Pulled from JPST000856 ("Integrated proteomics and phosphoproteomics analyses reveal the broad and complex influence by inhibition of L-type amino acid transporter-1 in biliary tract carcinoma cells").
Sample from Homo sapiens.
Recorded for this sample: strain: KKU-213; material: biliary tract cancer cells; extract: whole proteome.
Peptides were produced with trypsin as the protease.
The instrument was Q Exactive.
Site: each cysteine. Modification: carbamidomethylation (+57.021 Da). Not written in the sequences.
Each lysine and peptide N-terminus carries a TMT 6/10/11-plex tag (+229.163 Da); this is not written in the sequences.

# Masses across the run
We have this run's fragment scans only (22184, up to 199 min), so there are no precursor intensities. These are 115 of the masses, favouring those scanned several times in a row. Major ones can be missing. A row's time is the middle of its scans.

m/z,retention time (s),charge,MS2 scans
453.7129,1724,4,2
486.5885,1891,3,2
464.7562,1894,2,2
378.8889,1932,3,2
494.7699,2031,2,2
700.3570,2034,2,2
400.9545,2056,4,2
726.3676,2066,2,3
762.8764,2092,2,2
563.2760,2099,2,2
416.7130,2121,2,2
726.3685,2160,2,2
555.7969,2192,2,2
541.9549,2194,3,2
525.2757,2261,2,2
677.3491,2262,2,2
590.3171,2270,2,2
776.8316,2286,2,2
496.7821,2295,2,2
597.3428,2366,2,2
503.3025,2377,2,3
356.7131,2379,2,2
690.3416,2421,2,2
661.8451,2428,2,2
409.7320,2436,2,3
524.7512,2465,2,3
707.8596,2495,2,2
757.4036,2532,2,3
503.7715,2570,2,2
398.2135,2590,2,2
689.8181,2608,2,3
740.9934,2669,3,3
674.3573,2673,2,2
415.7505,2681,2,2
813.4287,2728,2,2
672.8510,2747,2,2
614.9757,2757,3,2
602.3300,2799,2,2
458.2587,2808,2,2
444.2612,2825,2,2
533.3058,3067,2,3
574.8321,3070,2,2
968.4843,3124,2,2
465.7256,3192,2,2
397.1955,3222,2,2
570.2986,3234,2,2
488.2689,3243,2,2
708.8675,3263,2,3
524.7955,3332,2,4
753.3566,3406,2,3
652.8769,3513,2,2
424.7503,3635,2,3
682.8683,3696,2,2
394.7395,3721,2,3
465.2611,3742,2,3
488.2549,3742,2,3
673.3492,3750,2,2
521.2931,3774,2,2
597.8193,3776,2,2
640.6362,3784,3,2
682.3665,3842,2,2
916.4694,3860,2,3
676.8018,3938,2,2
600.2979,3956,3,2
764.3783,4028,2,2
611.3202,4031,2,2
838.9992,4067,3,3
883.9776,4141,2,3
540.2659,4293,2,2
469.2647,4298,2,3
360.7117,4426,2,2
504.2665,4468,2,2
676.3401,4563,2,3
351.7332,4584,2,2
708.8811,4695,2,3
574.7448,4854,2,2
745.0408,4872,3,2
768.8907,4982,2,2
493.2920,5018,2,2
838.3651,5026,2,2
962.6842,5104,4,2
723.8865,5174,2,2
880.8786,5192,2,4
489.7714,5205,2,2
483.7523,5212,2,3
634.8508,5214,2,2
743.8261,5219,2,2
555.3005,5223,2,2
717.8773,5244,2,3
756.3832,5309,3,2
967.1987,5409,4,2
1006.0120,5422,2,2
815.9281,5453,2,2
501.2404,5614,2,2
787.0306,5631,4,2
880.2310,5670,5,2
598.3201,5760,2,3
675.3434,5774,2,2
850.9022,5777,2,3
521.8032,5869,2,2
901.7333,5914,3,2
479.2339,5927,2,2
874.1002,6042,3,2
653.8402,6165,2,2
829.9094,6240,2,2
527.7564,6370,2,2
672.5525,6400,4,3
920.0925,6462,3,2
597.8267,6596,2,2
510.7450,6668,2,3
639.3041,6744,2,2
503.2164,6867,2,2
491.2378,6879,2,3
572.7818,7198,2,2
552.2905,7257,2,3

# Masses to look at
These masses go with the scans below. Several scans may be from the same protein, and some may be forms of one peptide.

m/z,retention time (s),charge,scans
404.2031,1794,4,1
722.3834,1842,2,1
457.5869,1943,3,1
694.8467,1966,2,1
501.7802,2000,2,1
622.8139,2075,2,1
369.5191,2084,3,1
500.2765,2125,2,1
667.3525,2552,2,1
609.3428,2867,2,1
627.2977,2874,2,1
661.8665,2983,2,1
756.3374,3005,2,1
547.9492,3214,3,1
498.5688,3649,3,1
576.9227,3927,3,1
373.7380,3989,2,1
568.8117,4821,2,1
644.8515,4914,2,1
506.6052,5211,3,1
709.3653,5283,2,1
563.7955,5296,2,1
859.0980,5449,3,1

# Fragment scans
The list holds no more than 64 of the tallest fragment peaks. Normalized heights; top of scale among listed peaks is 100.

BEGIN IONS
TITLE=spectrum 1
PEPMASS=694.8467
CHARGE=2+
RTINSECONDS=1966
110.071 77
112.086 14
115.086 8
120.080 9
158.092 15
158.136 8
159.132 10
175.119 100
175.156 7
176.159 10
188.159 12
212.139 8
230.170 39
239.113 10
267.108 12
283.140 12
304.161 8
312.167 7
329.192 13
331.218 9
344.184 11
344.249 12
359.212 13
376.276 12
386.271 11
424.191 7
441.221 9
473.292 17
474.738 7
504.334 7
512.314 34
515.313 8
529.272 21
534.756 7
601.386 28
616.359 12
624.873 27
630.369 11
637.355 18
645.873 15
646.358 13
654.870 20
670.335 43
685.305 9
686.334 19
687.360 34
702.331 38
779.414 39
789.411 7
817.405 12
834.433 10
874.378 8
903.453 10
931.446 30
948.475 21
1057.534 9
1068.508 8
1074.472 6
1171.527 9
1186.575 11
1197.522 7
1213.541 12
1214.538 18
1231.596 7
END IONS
Assigned peaks:
| m/z | ion |
|---|---|
| 175.119 | y1 +R |
| 304.161 | y2 +E |
| 441.221 | y3 +H |
| 702.331 | y5 +FN |
| 874.378 | y7 +GD |
| 359.212 | b1 +E |
| 515.313 | b2 +R |
| 687.360 | b4 +GD |
| 344.184 | b4(2+) |
| 834.433 | b5 +F |
| 948.475 | b6 +N |
| 474.738 | b6(2+) |
| 158.092 | y1-17 |
| 424.191 | y3-17 |
| 685.305 | y5-17 |
| 670.335 | b4-17 |
| 817.405 | b5-17 |
| 931.446 | b6-17 |
| 1068.508 | b7-17 |
| 534.756 | b7-17(2+) |
| 331.218 | a1 |
| 686.334 | precursor-17(2+) |
| 239.113 | int. HE-28 |
| 267.108 | int. HE |
| 110.071 | imm H |
| 112.086 | imm R-17 |
| 120.080 | imm F |
| 230.170 | tag ion |
Interpretation: ERGDFNHER
Probability: 0.99
Lower-ranked matches: none
Protein: Sodium/potassium-transporting ATPase subunit beta-1 (ATP1B1, P05026)

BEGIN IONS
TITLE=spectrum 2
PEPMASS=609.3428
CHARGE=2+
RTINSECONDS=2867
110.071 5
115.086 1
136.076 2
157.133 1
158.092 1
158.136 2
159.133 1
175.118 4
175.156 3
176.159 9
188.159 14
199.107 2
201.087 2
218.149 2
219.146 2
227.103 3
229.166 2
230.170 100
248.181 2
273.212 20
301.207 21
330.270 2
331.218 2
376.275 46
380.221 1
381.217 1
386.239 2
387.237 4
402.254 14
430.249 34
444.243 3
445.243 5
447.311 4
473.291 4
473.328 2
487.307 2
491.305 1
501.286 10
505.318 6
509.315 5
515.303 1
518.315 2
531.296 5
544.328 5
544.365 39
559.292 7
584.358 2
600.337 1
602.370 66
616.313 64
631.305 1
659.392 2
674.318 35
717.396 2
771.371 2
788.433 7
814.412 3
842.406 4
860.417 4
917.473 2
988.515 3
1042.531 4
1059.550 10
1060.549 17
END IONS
Assigned peaks:
| m/z | ion |
|---|---|
| 376.275 | y1 +K |
| 505.318 | y2 +E |
| 602.370 | y3 +P |
| 717.396 | y4 +D |
| 788.433 | y5 +A |
| 917.473 | y6 +E |
| 301.207 | b1 +A |
| 430.249 | b2 +E |
| 501.286 | b3 +A |
| 616.313 | b4 +D |
| 842.406 | b6 +PE |
| 487.307 | y2-18 |
| 584.358 | y3-18 |
| 273.212 | a1 |
| 402.254 | a2 |
| 473.291 | a3 |
| 814.412 | a6 |
| 600.337 | precursor-18(2+) |
| 199.107 | int. PE-28 |
| 201.087 | int. EA |
| 227.103 | int. PE |
| 230.170 | tag ion |
Interpretation: AEADPEK
Probability: 0.85
Lower-ranked matches: none

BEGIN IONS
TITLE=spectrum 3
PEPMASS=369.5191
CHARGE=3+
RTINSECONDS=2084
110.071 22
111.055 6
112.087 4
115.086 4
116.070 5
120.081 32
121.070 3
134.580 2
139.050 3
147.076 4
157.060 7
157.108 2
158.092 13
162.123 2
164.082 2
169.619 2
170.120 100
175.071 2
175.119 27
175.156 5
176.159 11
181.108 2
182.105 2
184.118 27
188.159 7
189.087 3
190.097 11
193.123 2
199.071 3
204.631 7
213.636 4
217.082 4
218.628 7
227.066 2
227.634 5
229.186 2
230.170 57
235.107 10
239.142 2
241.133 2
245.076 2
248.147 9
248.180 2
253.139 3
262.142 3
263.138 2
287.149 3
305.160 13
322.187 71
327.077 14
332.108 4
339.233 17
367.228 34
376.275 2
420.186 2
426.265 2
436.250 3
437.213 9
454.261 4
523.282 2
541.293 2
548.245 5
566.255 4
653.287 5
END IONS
Assigned peaks:
| m/z | ion |
|---|---|
| 175.119 | y1 +R |
| 322.187 | y2 +F |
| 437.213 | y3 +D |
| 566.255 | y4 +E |
| 653.287 | y5 +S |
| 367.228 | b1 +H |
| 184.118 | b1(2+) |
| 454.261 | b2 +S |
| 227.634 | b2(2+) |
| 541.293 | b3 +S |
| 157.108 | y1-18 |
| 158.092 | y1-17 |
| 305.160 | y2-17 |
| 420.186 | y3-17 |
| 548.245 | y4-18 |
| 436.250 | b2-18 |
| 218.628 | b2-18(2+) |
| 523.282 | b3-18 |
| 262.142 | b3-18(2+) |
| 339.233 | a1 |
| 426.265 | a2 |
| 147.076 | int. SS-28 |
| 157.060 | int. SS-18 |
| 175.071 | int. SS |
| 189.087 | int. SE-28 |
| 199.071 | int. SE-18 |
| 217.082 | int. SE |
| 227.066 | int. ED-18 |
| 245.076 | int. ED |
| 332.108 | int. SED |
| 110.071 | imm H |
| 112.087 | imm R-17 |
| 120.081 | imm F |
| 230.170 | tag ion |
Interpretation: HSSEDFR
Probability: 0.99
Lower-ranked matches: none
Protein: RNA-binding protein 12B (RBM12B, Q8IXT5)

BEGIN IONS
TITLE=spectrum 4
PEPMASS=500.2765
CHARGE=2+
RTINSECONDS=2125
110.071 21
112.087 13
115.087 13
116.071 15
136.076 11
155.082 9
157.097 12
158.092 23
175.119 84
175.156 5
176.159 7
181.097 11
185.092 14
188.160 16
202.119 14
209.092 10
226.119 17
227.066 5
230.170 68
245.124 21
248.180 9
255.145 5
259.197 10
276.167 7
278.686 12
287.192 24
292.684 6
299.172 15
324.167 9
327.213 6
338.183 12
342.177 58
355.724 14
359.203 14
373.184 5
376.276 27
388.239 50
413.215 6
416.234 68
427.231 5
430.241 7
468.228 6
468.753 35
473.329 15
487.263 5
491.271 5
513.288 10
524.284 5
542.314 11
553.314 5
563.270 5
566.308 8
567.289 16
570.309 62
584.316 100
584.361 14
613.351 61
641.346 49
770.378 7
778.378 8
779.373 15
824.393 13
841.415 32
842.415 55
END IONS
Assigned peaks:
| m/z | ion |
|---|---|
| 175.119 | y1 +R |
| 359.203 | y3 +PS |
| 430.241 | y4 +A |
| 487.263 | y5 +G |
| 584.316 | y6 +P |
| 287.192 | b1 +G |
| 416.234 | b2 +E |
| 513.288 | b3 +P |
| 570.309 | b4 +G |
| 641.346 | b5 +A |
| 158.092 | y1-17 |
| 245.124 | y2-17 |
| 342.177 | y3-17 |
| 413.215 | y4-17 |
| 566.308 | y6-18 |
| 567.289 | y6-17 |
| 259.197 | a1 |
| 388.239 | a2 |
| 542.314 | a4 |
| 613.351 | a5 |
| 491.271 | precursor-18(2+) |
| 155.082 | int. PG |
| 157.097 | int. PS-28 |
| 185.092 | int. PS |
| 226.119 | int. PGA |
| 112.087 | imm R-17 |
| 230.170 | tag ion |
Interpretation: GEPGAPSR
Probability: 0.99
Lower-ranked matches: none
Protein: Uncharacterized protein C6orf47 (C6orf47, O95873)

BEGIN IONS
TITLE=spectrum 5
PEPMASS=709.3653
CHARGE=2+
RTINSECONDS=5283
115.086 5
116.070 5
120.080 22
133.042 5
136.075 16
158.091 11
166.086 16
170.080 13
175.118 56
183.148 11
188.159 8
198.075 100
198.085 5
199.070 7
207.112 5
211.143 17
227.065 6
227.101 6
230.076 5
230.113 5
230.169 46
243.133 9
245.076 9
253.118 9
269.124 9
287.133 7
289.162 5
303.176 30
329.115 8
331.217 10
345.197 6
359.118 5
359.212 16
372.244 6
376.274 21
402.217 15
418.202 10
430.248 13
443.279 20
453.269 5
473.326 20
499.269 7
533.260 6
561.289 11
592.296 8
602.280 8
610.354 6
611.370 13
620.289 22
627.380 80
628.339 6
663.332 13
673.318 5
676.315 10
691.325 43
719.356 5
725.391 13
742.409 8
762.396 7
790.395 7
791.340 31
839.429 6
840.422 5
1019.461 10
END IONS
Assigned peaks:
| m/z | ion |
|---|---|
| 175.118 | y1 +R |
| 627.380 | y5 |
| 742.409 | y6 +D |
| 359.212 | b1 +E |
| 430.248 | b2 +A |
| 561.289 | b3 +M |
| 676.315 | b4 +N[Deamidated] |
| 791.340 | b5 +D |
| 158.091 | y1-17 |
| 287.133 | y2-17 |
| 610.354 | y5-17 |
| 839.429 | y7-18 |
| 331.217 | a1 |
| 453.269 | int. PLLE |
| 230.169 | tag ion |
Interpretation: EAMN[Deamidated]DPLLER
Probability: 0.98
Lower-ranked matches: none
Protein: ATP-dependent RNA helicase DHX15 (DHX15, O43143)

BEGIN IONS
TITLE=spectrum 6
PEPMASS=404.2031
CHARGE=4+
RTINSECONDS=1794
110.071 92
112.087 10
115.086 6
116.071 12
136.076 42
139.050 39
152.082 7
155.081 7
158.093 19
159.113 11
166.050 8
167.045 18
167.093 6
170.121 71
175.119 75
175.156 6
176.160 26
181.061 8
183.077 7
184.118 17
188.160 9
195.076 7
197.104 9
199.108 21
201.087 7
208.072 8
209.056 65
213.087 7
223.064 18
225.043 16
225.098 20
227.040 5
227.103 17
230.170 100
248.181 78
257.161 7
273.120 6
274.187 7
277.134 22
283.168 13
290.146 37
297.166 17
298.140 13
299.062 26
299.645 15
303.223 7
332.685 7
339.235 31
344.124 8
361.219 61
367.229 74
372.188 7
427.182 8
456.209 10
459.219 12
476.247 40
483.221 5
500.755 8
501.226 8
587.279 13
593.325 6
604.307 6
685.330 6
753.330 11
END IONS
Assigned peaks:
| m/z | ion |
|---|---|
| 175.119 | y1 +R |
| 274.187 | y2 +V |
| 361.219 | y3 +S |
| 367.229 | b1 +H |
| 184.118 | b1(2+) |
| 593.325 | b3 +PE |
| 297.166 | b3(2+) |
| 332.685 | b4(2+) +A |
| 158.093 | y1-17 |
| 257.161 | y2-17 |
| 339.235 | a1 |
| 298.140 | int. PEA |
| 427.182 | int. PEAE |
| 110.071 | imm H |
| 112.087 | imm R-17 |
| 230.170 | tag ion |
Interpretation: HPEAEM[Oxidation]AQNSVR
Probability: 0.99
Lower-ranked matches: none
Protein: Junction plakoglobin (JUP, P14923)

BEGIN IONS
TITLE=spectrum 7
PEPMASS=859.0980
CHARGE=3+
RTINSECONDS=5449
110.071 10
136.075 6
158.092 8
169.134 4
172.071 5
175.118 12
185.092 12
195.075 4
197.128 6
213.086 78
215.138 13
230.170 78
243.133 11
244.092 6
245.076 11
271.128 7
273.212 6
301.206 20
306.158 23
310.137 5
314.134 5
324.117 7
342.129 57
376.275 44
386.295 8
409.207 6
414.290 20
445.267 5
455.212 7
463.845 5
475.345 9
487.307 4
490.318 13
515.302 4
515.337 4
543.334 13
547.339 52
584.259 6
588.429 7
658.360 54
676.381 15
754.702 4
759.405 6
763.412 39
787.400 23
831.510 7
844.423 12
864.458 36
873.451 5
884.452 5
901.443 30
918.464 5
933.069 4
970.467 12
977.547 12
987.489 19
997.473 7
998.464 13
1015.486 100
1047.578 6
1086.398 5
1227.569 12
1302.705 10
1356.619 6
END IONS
Assigned peaks:
| m/z | ion |
|---|---|
| 376.275 | y1 +K |
| 490.318 | y2 +N |
| 547.339 | y3 +G |
| 676.381 | y4 +E |
| 763.412 | y5 +S |
| 864.458 | y6 +T |
| 977.547 | y7 +I |
| 301.206 | b1 +A |
| 414.290 | b2 +I |
| 543.334 | b3 +E |
| 658.360 | b4 +D |
| 787.400 | b5 +E |
| 844.423 | b6 +G |
| 901.443 | b7 +G |
| 1015.486 | b8 +N |
| 1227.569 | b10 +PD |
| 1356.619 | b11 +E |
| 997.473 | b8-18 |
| 998.464 | b8-17 |
| 273.212 | a1 |
| 386.295 | a2 |
| 515.337 | a3 |
| 759.405 | a5 |
| 873.451 | a7 |
| 987.489 | a8 |
| 172.071 | int. GN |
| 185.092 | int. PD-28 |
| 197.128 | int. IT-18 |
| 213.086 | int. PD |
| 215.138 | int. IT |
| 243.133 | int. IE |
| 244.092 | int. EGG |
| 245.076 | int. ED |
| 324.117 | int. PDE-18 |
| 342.129 | int. PDE |
| 455.212 | int. PDEI |
| 230.170 | tag ion |
Interpretation: AIEDEGGNPDEIEITSEGNK
Probability: 0.99
Lower-ranked matches: none
Protein: Scaffold attachment factor B1 (SAFB, Q15424)

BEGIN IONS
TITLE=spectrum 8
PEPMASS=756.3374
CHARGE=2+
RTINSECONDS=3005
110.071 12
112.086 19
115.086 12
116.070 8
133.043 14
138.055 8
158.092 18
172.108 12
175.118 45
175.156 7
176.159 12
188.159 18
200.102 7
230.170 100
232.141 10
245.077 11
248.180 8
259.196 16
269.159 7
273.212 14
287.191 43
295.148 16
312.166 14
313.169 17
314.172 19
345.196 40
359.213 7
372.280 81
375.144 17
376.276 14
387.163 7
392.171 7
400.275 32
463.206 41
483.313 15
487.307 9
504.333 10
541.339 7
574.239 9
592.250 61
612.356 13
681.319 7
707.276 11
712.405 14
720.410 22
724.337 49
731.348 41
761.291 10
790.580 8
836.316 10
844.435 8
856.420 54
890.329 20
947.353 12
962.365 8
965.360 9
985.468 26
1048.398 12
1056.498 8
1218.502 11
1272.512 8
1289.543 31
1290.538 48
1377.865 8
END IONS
Assigned peaks:
| m/z | ion |
|---|---|
| 175.118 | y1 +R |
| 232.141 | y2 +G |
| 392.171 | y3 +C |
| 463.206 | y4 +A |
| 592.250 | y5 +E |
| 707.276 | y6 +D |
| 836.316 | y7 +E |
| 965.360 | y8 +E |
| 287.191 | b1 +G |
| 400.275 | b2 +I |
| 158.092 | y1-17 |
| 375.144 | y3-17 |
| 574.239 | y5-18 |
| 947.353 | y8-18 |
| 1048.398 | y9-64 |
| 483.313 | b3-64 |
| 612.356 | b4-64 |
| 856.420 | b6-64 |
| 985.468 | b7-64 |
| 1056.498 | b8-64 |
| 259.196 | a1 |
| 372.280 | a2 |
| 724.337 | precursor-64(2+) |
| 112.086 | imm R-17 |
| 133.043 | imm C(cam) |
| 230.170 | tag ion |
Interpretation: GIM[Oxidation]EEDEACGR
Probability: 0.99
Lower-ranked matches: none
Protein: Junction plakoglobin (JUP, P14923)

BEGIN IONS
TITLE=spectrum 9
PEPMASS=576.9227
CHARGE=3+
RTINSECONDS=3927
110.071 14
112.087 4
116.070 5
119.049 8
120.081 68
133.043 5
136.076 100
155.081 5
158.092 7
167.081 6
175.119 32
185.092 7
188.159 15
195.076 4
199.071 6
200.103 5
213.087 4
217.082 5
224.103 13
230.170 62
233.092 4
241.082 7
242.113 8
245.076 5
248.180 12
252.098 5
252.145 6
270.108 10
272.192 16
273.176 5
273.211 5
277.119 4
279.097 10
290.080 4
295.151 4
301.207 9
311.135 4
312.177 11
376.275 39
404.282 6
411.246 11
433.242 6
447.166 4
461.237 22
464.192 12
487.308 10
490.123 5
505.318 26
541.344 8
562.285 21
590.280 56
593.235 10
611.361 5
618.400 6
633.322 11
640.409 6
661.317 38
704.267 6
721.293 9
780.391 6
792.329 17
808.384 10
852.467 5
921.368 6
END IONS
Assigned peaks:
| m/z | ion |
|---|---|
| 175.119 | y1 +R |
| 464.192 | y3 +CE |
| 593.235 | y4 +E |
| 721.293 | y5 +Q |
| 792.329 | y6 +A |
| 921.368 | y7 +E |
| 301.207 | b1 +A |
| 461.237 | b2 +C |
| 590.280 | b3 +E |
| 661.317 | b4 +A |
| 808.384 | b5 +F |
| 158.092 | y1-17 |
| 447.166 | y3-17 |
| 704.267 | y5-17 |
| 273.211 | a1 |
| 433.242 | a2 |
| 562.285 | a3 |
| 633.322 | a4 |
| 780.391 | a5 |
| 112.087 | imm R-17 |
| 120.081 | imm F |
| 133.043 | imm C(cam) |
| 230.170 | tag ion |
Interpretation: ACEAFEAQECER
Probability: 0.99
Lower-ranked matches: none
Protein: Proline-serine-threonine phosphatase-interacting protein 2 (PSTPIP2, Q9H939)

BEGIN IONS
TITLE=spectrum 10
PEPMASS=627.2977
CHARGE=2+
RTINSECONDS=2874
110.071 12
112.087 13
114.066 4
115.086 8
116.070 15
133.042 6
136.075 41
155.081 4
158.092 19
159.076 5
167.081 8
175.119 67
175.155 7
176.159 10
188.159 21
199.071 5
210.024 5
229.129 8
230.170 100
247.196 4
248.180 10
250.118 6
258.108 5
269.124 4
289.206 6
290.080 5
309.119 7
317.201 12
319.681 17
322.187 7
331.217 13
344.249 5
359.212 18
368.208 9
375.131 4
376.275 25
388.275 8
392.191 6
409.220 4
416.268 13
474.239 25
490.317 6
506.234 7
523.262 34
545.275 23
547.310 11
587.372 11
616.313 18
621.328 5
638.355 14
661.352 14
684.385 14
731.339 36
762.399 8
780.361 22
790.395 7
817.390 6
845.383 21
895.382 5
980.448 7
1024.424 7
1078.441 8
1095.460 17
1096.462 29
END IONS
Assigned peaks:
| m/z | ion |
|---|---|
| 175.119 | y1 +R |
| 317.201 | b1 +S |
| 416.268 | b2 +V |
| 547.310 | b3 +M |
| 661.352 | b4 +N |
| 790.395 | b5 +E |
| 158.092 | y1-17 |
| 289.206 | a1 |
| 388.275 | a2 |
| 762.399 | a5 |
| 112.087 | imm R-17 |
| 133.042 | imm C(cam) |
| 230.170 | tag ion |
Interpretation: SVMNECER
Probability: 0.75
Lower-ranked matches: none
Protein: KAT8 regulatory NSL complex subunit 3 (KANSL3, Q9P2N6), if the peptide is right

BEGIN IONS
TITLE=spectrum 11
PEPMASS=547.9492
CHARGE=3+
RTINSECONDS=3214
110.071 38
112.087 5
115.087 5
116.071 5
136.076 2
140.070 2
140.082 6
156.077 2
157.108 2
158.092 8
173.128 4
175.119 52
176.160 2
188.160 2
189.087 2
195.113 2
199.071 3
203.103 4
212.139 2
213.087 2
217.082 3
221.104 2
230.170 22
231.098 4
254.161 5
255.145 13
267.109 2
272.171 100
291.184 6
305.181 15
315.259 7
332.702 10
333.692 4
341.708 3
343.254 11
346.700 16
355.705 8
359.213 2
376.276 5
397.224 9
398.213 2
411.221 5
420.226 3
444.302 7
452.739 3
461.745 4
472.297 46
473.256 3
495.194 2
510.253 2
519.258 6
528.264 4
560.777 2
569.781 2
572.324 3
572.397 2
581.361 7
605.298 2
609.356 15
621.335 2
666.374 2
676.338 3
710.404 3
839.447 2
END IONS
Assigned peaks:
| m/z | ion |
|---|---|
| 175.119 | y1 +R |
| 272.171 | y2 +P |
| 343.254 | b1 +I |
| 472.297 | b2 +E |
| 609.356 | b3 +H |
| 305.181 | b3(2+) |
| 710.404 | b4 +T |
| 355.705 | b4(2+) |
| 839.447 | b5 +E |
| 420.226 | b5(2+) |
| 528.264 | b7(2+) +TD |
| 157.108 | y1-18 |
| 158.092 | y1-17 |
| 254.161 | y2-18 |
| 255.145 | y2-17 |
| 346.700 | b4-18(2+) |
| 411.221 | b5-18(2+) |
| 461.745 | b6-18(2+) |
| 519.258 | b7-18(2+) |
| 569.781 | b8-18(2+) |
| 315.259 | a1 |
| 444.302 | a2 |
| 581.361 | a3 |
| 189.087 | int. TD-28 |
| 199.071 | int. TD-18 |
| 203.103 | int. TE-28 |
| 213.087 | int. DP |
| 217.082 | int. TD |
| 231.098 | int. TE |
| 267.109 | int. EH |
| 110.071 | imm H |
| 112.087 | imm R-17 |
| 230.170 | tag ion |
Interpretation: IEHTETDTVDPR
Probability: 0.99
Lower-ranked matches: none
Protein: Mechanosensitive cation channel TMEM63B (TMEM63B, Q5T3F8)

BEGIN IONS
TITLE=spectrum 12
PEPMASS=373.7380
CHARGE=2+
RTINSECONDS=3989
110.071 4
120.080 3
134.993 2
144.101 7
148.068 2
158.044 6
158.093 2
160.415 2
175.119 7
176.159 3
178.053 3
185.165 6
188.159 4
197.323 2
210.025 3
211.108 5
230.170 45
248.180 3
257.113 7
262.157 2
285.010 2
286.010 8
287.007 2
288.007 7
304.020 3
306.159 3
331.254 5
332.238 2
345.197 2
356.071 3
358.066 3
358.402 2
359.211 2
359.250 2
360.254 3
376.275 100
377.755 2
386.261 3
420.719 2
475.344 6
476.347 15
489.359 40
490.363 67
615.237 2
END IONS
Assigned peaks: none
Interpretation: no reliable match

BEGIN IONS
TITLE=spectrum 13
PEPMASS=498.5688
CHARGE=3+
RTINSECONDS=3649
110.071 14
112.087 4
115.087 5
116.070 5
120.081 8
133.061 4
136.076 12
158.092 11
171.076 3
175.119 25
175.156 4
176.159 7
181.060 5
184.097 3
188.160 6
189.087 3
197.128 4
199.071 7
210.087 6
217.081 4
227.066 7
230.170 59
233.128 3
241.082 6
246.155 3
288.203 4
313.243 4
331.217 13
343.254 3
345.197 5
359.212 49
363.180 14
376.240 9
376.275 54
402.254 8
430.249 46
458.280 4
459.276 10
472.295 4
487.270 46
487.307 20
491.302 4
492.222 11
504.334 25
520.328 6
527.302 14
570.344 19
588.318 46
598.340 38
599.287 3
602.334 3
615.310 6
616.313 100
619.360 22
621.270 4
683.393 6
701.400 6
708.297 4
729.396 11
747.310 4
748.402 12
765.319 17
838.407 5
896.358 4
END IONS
Assigned peaks:
| m/z | ion |
|---|---|
| 175.119 | y1 +R |
| 363.180 | y3 +GM |
| 492.222 | y4 +E |
| 621.270 | y5 +E |
| 708.297 | y6 +S |
| 765.319 | y7 +G |
| 896.358 | y8 +M |
| 359.212 | b1 +E |
| 430.249 | b2 +A |
| 527.302 | b3 +P |
| 598.340 | b4 +A |
| 158.092 | y1-17 |
| 747.310 | y7-18 |
| 331.217 | a1 |
| 402.254 | a2 |
| 570.344 | a4 |
| 112.087 | imm R-17 |
| 230.170 | tag ion |
Interpretation: EAPAMGSEEGMR
Probability: 0.99
Lower-ranked matches: none
Protein: Mitotic deacetylase-associated SANT domain protein (MIDEAS, Q6PJG2)

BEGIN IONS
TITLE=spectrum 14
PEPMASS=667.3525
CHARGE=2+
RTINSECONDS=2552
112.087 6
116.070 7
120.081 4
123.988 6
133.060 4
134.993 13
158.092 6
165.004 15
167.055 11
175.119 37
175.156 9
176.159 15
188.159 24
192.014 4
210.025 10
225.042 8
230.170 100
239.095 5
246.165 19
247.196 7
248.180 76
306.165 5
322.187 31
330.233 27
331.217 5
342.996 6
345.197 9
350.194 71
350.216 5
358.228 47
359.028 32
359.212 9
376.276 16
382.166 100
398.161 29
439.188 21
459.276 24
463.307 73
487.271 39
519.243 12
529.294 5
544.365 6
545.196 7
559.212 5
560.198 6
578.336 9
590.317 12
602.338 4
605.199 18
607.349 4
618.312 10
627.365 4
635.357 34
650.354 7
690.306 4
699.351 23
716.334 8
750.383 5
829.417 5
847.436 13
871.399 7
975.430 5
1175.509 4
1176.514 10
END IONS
Assigned peaks:
| m/z | ion |
|---|---|
| 376.276 | y1 +K |
| 463.307 | y2 +S |
| 578.336 | y3 +N[Deamidated] |
| 635.357 | y4 +G |
| 750.383 | y5 +N[Deamidated] |
| 847.436 | y6 +P |
| 358.228 | b1 +Q |
| 487.271 | b2 +E |
| 699.351 | b4 +PN[Deamidated] |
| 871.399 | b6 +GN[Deamidated] |
| 829.417 | y6-18 |
| 330.233 | a1 |
| 459.276 | a2 |
| 230.170 | tag ion |
Interpretation: QEPN[Deamidated]GN[Deamidated]SK
Probability: 0.99
Lower-ranked matches: none
Protein: Transmembrane protein 87A (TMEM87A, Q8NBN3)

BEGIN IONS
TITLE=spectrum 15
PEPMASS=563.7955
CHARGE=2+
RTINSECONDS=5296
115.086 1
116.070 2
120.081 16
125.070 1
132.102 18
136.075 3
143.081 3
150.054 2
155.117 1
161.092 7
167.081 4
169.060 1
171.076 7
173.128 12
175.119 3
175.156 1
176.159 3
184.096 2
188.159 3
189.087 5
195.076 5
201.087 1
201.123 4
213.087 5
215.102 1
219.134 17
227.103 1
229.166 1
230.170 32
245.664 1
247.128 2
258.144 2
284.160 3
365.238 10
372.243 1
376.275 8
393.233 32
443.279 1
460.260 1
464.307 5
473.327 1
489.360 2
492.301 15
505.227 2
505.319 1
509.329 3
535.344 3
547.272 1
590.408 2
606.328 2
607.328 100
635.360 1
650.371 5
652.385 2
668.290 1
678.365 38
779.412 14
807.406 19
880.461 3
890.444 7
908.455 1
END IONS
Assigned peaks:
| m/z | ion |
|---|---|
| 132.102 | y1 +L |
| 219.134 | y2 +S |
| 393.233 | b1 +Y |
| 492.301 | b2 +V |
| 607.328 | b3 +D |
| 678.365 | b4 +A |
| 807.406 | b5 +E |
| 908.455 | b6 +T |
| 201.123 | y2-18 |
| 890.444 | b6-18 |
| 365.238 | a1 |
| 464.307 | a2 |
| 650.371 | a4 |
| 779.412 | a5 |
| 880.461 | a6 |
| 161.092 | int. TS-28 |
| 171.076 | int. TS-18 |
| 189.087 | int. TS |
| 201.087 | int. AE |
| 215.102 | int. VD |
| 136.075 | imm Y |
| 230.170 | tag ion |
Interpretation: YVDAETSL
Probability: 0.99
Lower-ranked matches: none
Protein: Sodium bicarbonate cotransporter 3 (SLC4A7, Q9Y6M7)

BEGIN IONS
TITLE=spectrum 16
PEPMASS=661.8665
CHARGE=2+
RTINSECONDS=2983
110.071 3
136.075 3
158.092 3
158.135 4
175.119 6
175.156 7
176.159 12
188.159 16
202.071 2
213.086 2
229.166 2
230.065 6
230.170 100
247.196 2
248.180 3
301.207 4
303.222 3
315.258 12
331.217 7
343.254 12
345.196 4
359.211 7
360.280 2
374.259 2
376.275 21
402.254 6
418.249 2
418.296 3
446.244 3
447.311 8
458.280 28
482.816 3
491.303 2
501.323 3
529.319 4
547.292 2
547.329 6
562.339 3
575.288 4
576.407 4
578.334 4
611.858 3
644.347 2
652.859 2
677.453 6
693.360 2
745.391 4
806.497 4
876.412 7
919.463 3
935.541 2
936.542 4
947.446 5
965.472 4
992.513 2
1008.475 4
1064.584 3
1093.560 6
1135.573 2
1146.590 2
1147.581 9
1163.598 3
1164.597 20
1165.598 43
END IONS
Assigned peaks:
| m/z | ion |
|---|---|
| 376.275 | y1 +K |
| 491.303 | y2 +D |
| 578.334 | y3 +S |
| 693.360 | y4 +D |
| 992.513 | y7 +AVE |
| 331.217 | b1 +T |
| 402.254 | b2 +A |
| 501.323 | b3 +V |
| 745.391 | b5 +ED |
| 947.446 | b7 +SD |
| 303.222 | a1 |
| 374.259 | a2 |
| 652.859 | precursor-18(2+) |
| 230.170 | tag ion |
Interpretation: TAVEDSDK
Probability: 0.90
Lower-ranked matches: none
Protein: Proline-serine-threonine phosphatase-interacting protein 2 (PSTPIP2, Q9H939)

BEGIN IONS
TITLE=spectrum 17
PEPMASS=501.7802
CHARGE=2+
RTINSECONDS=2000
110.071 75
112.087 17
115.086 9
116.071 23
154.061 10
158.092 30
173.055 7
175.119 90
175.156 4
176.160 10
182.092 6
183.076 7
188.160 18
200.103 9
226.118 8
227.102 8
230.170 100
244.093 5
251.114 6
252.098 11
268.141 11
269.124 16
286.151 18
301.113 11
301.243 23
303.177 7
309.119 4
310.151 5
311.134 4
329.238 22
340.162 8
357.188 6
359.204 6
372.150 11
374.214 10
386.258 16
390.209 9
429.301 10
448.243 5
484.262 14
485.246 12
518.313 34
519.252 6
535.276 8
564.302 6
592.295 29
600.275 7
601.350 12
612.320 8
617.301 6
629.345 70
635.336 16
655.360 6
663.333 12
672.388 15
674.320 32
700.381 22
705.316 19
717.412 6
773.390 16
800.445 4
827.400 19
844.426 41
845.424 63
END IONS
Assigned peaks:
| m/z | ion |
|---|---|
| 175.119 | y1 +R |
| 303.177 | y2 +Q |
| 374.214 | y3 +A |
| 617.301 | y5 +DQ |
| 674.320 | y6 +G |
| 329.238 | b1 +V |
| 386.258 | b2 +G |
| 629.345 | b4 +DQ |
| 700.381 | b5 +A |
| 158.092 | y1-17 |
| 286.151 | y2-17 |
| 357.188 | y3-17 |
| 484.262 | y4-18 |
| 485.246 | y4-17 |
| 600.275 | y5-17 |
| 612.320 | b4-17 |
| 301.243 | a1 |
| 601.350 | a4 |
| 672.388 | a5 |
| 301.113 | int. GDQ |
| 372.150 | int. GDQA |
| 112.087 | imm R-17 |
| 230.170 | tag ion |
Interpretation: VGDQAQR
Probability: 0.98
Lower-ranked matches: none
Protein: Actin-related protein 3 (ACTR3, P61158)

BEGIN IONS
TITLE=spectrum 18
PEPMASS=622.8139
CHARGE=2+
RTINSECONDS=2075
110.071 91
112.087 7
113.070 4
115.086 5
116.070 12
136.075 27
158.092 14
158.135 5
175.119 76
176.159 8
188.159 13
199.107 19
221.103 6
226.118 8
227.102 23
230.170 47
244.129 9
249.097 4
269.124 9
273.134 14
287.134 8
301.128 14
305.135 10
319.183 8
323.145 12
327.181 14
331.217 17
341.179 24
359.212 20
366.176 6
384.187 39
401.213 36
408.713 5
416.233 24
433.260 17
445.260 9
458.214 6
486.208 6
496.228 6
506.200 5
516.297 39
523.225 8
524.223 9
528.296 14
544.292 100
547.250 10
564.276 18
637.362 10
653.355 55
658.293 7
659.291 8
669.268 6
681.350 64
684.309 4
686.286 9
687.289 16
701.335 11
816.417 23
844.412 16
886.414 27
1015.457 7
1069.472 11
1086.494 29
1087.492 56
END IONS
Assigned peaks:
| m/z | ion |
|---|---|
| 175.119 | y1 +R |
| 401.213 | y3 +PE |
| 564.276 | y4 +Y |
| 701.335 | y5 +H |
| 886.414 | y7 +GQ |
| 359.212 | b1 +E |
| 416.233 | b2 +G |
| 544.292 | b3 +Q |
| 681.350 | b4 +H |
| 341.179 | b4(2+) |
| 844.412 | b5 +Y |
| 158.092 | y1-17 |
| 287.134 | y2-17 |
| 384.187 | y3-17 |
| 547.250 | y4-17 |
| 684.309 | y5-17 |
| 331.217 | a1 |
| 516.297 | a3 |
| 653.355 | a4 |
| 816.417 | a5 |
| 199.107 | int. PE-28 |
| 227.102 | int. PE |
| 273.134 | int. HY-28 |
| 301.128 | int. HY |
| 323.145 | int. GQH |
| 486.208 | int. GQHY |
| 110.071 | imm H |
| 112.087 | imm R-17 |
| 136.075 | imm Y |
| 230.170 | tag ion |
Interpretation: EGQHYPER
Probability: 0.99
Lower-ranked matches: none
Protein: Scaffold attachment factor B1 (SAFB, Q15424)

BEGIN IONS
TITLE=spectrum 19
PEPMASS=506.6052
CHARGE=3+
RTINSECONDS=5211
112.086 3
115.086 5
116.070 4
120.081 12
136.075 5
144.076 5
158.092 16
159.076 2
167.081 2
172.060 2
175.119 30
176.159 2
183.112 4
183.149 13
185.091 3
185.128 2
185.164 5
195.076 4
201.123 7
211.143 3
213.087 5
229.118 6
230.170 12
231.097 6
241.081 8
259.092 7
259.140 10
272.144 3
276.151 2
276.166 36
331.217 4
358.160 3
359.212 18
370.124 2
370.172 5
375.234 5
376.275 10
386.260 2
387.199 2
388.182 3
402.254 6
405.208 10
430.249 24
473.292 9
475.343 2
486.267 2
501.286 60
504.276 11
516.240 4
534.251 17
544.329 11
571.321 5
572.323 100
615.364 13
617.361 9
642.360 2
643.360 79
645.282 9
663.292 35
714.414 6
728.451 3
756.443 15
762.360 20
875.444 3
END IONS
Assigned peaks:
| m/z | ion |
|---|---|
| 175.119 | y1 +R |
| 276.166 | y2 +T |
| 405.208 | y3 +E |
| 534.251 | y4 +E |
| 663.292 | y5 +E |
| 762.360 | y6 +V |
| 875.444 | y7 +L |
| 359.212 | b1 +E |
| 430.249 | b2 +A |
| 501.286 | b3 +A |
| 572.323 | b4 +A |
| 643.360 | b5 +A |
| 756.443 | b6 +L |
| 158.092 | y1-17 |
| 259.140 | y2-17 |
| 387.199 | y3-18 |
| 388.182 | y3-17 |
| 516.240 | y4-18 |
| 645.282 | y5-18 |
| 331.217 | a1 |
| 402.254 | a2 |
| 473.292 | a3 |
| 544.329 | a4 |
| 615.364 | a5 |
| 728.451 | a6 |
| 185.128 | int. AL |
| 201.123 | int. VE-28 |
| 213.087 | int. ET-18 |
| 229.118 | int. VE |
| 231.097 | int. ET |
| 241.081 | int. EE-18 |
| 259.092 | int. EE |
| 358.160 | int. VEE |
| 112.086 | imm R-17 |
| 230.170 | tag ion |
Interpretation: EAAAALVEEETR
Probability: 0.99
Lower-ranked matches: none
Protein: Pre-mRNA-splicing factor SPF27 (BCAS2, O75934)

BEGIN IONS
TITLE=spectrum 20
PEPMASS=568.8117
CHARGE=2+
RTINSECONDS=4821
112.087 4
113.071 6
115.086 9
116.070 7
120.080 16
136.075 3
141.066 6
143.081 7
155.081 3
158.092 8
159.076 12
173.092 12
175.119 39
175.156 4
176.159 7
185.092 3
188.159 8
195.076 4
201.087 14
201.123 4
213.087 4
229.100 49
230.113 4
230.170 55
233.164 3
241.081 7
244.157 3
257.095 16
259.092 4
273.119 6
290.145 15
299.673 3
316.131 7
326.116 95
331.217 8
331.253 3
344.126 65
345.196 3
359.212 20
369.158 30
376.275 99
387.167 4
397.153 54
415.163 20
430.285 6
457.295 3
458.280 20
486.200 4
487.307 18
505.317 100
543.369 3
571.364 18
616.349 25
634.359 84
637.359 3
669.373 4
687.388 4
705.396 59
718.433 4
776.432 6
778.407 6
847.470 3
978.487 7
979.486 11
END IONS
Assigned peaks:
| m/z | ion |
|---|---|
| 175.119 | y1 +R |
| 290.145 | y2 +D |
| 778.407 | y6 |
| 359.212 | b1 +E |
| 458.280 | b2 +V |
| 571.364 | b3 +L |
| 718.433 | b4 +F |
| 847.470 | b5 +E |
| 158.092 | y1-17 |
| 273.119 | y2-17 |
| 331.217 | a1 |
| 430.285 | a2 |
| 543.369 | a3 |
| 112.087 | imm R-17 |
| 120.080 | imm F |
| 230.170 | tag ion |
Interpretation: EVLFEDR
Probability: 0.99
Lower-ranked matches: none
Protein: Lysine-specific demethylase 9 (RSBN1, Q5VWQ0)

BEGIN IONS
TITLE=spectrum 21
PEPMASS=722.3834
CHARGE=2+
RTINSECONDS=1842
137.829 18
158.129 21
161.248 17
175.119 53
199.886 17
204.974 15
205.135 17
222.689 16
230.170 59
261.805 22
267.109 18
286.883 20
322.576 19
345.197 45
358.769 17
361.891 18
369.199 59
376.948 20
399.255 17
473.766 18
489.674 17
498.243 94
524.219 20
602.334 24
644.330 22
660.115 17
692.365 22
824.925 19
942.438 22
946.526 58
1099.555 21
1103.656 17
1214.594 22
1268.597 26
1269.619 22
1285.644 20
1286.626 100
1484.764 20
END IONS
Assigned peaks:
| m/z | ion |
|---|---|
| 175.119 | y1 +R |
| 369.199 | y3 +HG |
| 498.243 | y4 +E |
| 345.197 | b1 +D |
| 946.526 | b4 +EKD |
| 473.766 | b4(2+) |
| 602.334 | int. EKD |
| 230.170 | tag ion |
Interpretation: DEKDEHGR
Probability: 0.90
Lower-ranked matches: none
Protein: Heterogeneous nuclear ribonucleoprotein U-like protein 2 (HNRNPUL2, Q1KMD3)

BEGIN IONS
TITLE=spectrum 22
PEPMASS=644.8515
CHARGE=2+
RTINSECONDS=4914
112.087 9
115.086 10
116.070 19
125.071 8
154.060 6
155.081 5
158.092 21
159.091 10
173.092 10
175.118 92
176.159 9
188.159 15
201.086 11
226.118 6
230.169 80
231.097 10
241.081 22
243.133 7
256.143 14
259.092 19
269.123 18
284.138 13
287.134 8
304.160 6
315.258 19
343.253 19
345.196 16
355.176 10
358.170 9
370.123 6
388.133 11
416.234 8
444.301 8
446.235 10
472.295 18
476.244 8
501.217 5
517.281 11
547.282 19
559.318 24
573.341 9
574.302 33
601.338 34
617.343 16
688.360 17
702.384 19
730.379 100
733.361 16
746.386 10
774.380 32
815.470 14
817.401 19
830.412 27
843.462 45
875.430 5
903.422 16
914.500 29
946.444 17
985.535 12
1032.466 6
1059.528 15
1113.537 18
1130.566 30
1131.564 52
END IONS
Assigned peaks:
| m/z | ion |
|---|---|
| 175.118 | y1 +R |
| 304.160 | y2 +E |
| 446.235 | y4 +AA |
| 559.318 | y5 +L |
| 688.360 | y6 +E |
| 817.401 | y7 +E |
| 946.444 | y8 +E |
| 343.253 | b1 +L |
| 472.295 | b2 +E |
| 601.338 | b3 +E |
| 730.379 | b4 +E |
| 843.462 | b5 +L |
| 914.500 | b6 +A |
| 985.535 | b7 +A |
| 158.092 | y1-17 |
| 287.134 | y2-17 |
| 358.170 | y3-17 |
| 315.258 | a1 |
| 444.301 | a2 |
| 573.341 | a3 |
| 702.384 | a4 |
| 815.470 | a5 |
| 173.092 | int. AE-28 |
| 201.086 | int. AE |
| 231.097 | int. EE-28 |
| 241.081 | int. EE-18 |
| 243.133 | int. EL |
| 259.092 | int. EE |
| 370.123 | int. EEE-18 |
| 388.133 | int. EEE |
| 501.217 | int. EEEL |
| 112.087 | imm R-17 |
| 230.169 | tag ion |
Interpretation: LEEELAAER
Probability: 0.99
Lower-ranked matches: none
Protein: CTTNBP2 N-terminal-like protein (CTTNBP2NL, Q9P2B4)
Probable second peptide in the scan: DATGAEEEAPWAATER, charge 3, m/z 644.98; its peaks: b2 416.234, y4 476.244, b3 517.281, y5 547.282, b4 574.302, y6 733.361, b6 774.380, y7 830.412, b7 903.422, b8 1032.466

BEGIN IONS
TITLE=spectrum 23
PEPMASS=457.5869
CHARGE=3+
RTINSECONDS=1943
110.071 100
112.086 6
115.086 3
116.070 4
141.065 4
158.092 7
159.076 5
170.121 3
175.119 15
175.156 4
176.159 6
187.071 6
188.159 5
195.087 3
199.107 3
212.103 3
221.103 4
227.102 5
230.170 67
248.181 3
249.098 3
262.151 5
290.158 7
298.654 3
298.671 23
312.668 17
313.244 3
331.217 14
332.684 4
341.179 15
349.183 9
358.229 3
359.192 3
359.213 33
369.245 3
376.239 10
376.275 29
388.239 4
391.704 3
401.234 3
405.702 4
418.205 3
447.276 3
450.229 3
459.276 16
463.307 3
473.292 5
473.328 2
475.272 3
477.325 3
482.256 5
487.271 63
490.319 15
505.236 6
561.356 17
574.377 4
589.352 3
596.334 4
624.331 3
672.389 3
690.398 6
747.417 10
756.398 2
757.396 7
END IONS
Assigned peaks:
| m/z | ion |
|---|---|
| 376.275 | y1 +K |
| 490.319 | y2 +N |
| 561.356 | y3 +A |
| 690.398 | y4 +E |
| 747.417 | y5 +G |
| 359.213 | b1 +Q[Deamidated] |
| 487.271 | b2 +Q |
| 624.331 | b3 +H |
| 312.668 | b3(2+) |
| 341.179 | b4(2+) +G |
| 405.702 | b5(2+) +E |
| 473.292 | y2-17 |
| 672.389 | y4-18 |
| 331.217 | a1 |
| 459.276 | a2 |
| 596.334 | a3 |
| 159.076 | int. GE-28 |
| 187.071 | int. GE |
| 195.087 | int. HG |
| 110.071 | imm H |
| 230.170 | tag ion |
Interpretation: Q[Deamidated]QHGEANK
Probability: 0.90
Lower-ranked matches: QQ[Deamidated]HGEANK, 0.05
The site of the modification is ambiguous.
Protein: Pre-mRNA-splicing factor SPF27 (BCAS2, O75934)

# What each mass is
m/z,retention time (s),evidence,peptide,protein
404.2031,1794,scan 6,HPEAEM[Oxidation]AQNSVR,JUP
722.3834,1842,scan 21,DEKDEHGR,HNRNPUL2
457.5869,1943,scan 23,Q[Deamidated]QHGEANK (site uncertain),BCAS2
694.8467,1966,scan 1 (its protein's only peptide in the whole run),ERGDFNHER,ATP1B1 (rests on one peptide)
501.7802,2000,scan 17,VGDQAQR,ACTR3
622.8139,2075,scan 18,EGQHYPER,SAFB
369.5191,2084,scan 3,HSSEDFR,RBM12B
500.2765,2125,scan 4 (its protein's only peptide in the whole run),GEPGAPSR,C6orf47 (rests on one peptide)
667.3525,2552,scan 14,QEPN[Deamidated]GN[Deamidated]SK,TMEM87A
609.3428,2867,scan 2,AEADPEK,-
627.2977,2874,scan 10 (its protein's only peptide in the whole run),SVMNECER (uncertain),"KANSL3, if the peptide is right (rests on one peptide)"
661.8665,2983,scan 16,TAVEDSDK,PSTPIP2
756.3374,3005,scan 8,GIM[Oxidation]EEDEACGR,JUP
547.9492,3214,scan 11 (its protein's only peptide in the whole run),IEHTETDTVDPR,TMEM63B (rests on one peptide)
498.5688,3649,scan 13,EAPAMGSEEGMR,MIDEAS
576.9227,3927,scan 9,ACEAFEAQECER,PSTPIP2
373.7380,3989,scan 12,unknown,-
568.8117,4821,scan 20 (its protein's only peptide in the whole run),EVLFEDR,RSBN1 (rests on one peptide)
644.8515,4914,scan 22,LEEELAAER,CTTNBP2NL
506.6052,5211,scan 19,EAAAALVEEETR,BCAS2
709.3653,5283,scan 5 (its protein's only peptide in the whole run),EAMN[Deamidated]DPLLER,DHX15 (rests on one peptide)
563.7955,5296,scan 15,YVDAETSL,SLC4A7
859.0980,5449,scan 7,AIEDEGGNPDEIEITSEGNK,SAFB

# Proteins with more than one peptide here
- Scans 6 and 8: 2 peptides of Junction plakoglobin (JUP, P14923). These scans cover residues 41-51 and 466-477 of its 745 residues.
- Scans 7 and 18: 2 peptides of Scaffold attachment factor B1 (SAFB, Q15424). These scans cover residues 64-83 and 776-783 of its 915 residues.
- Scans 9 and 16: 2 peptides of Proline-serine-threonine phosphatase-interacting protein 2 (PSTPIP2, Q9H939). These scans cover residues 182-189 and 212-223 of its 334 residues.
- Scans 19 and 23: 2 peptides of Pre-mRNA-splicing factor SPF27 (BCAS2, O75934). These scans cover residues 30-41 and 211-218 of its 225 residues.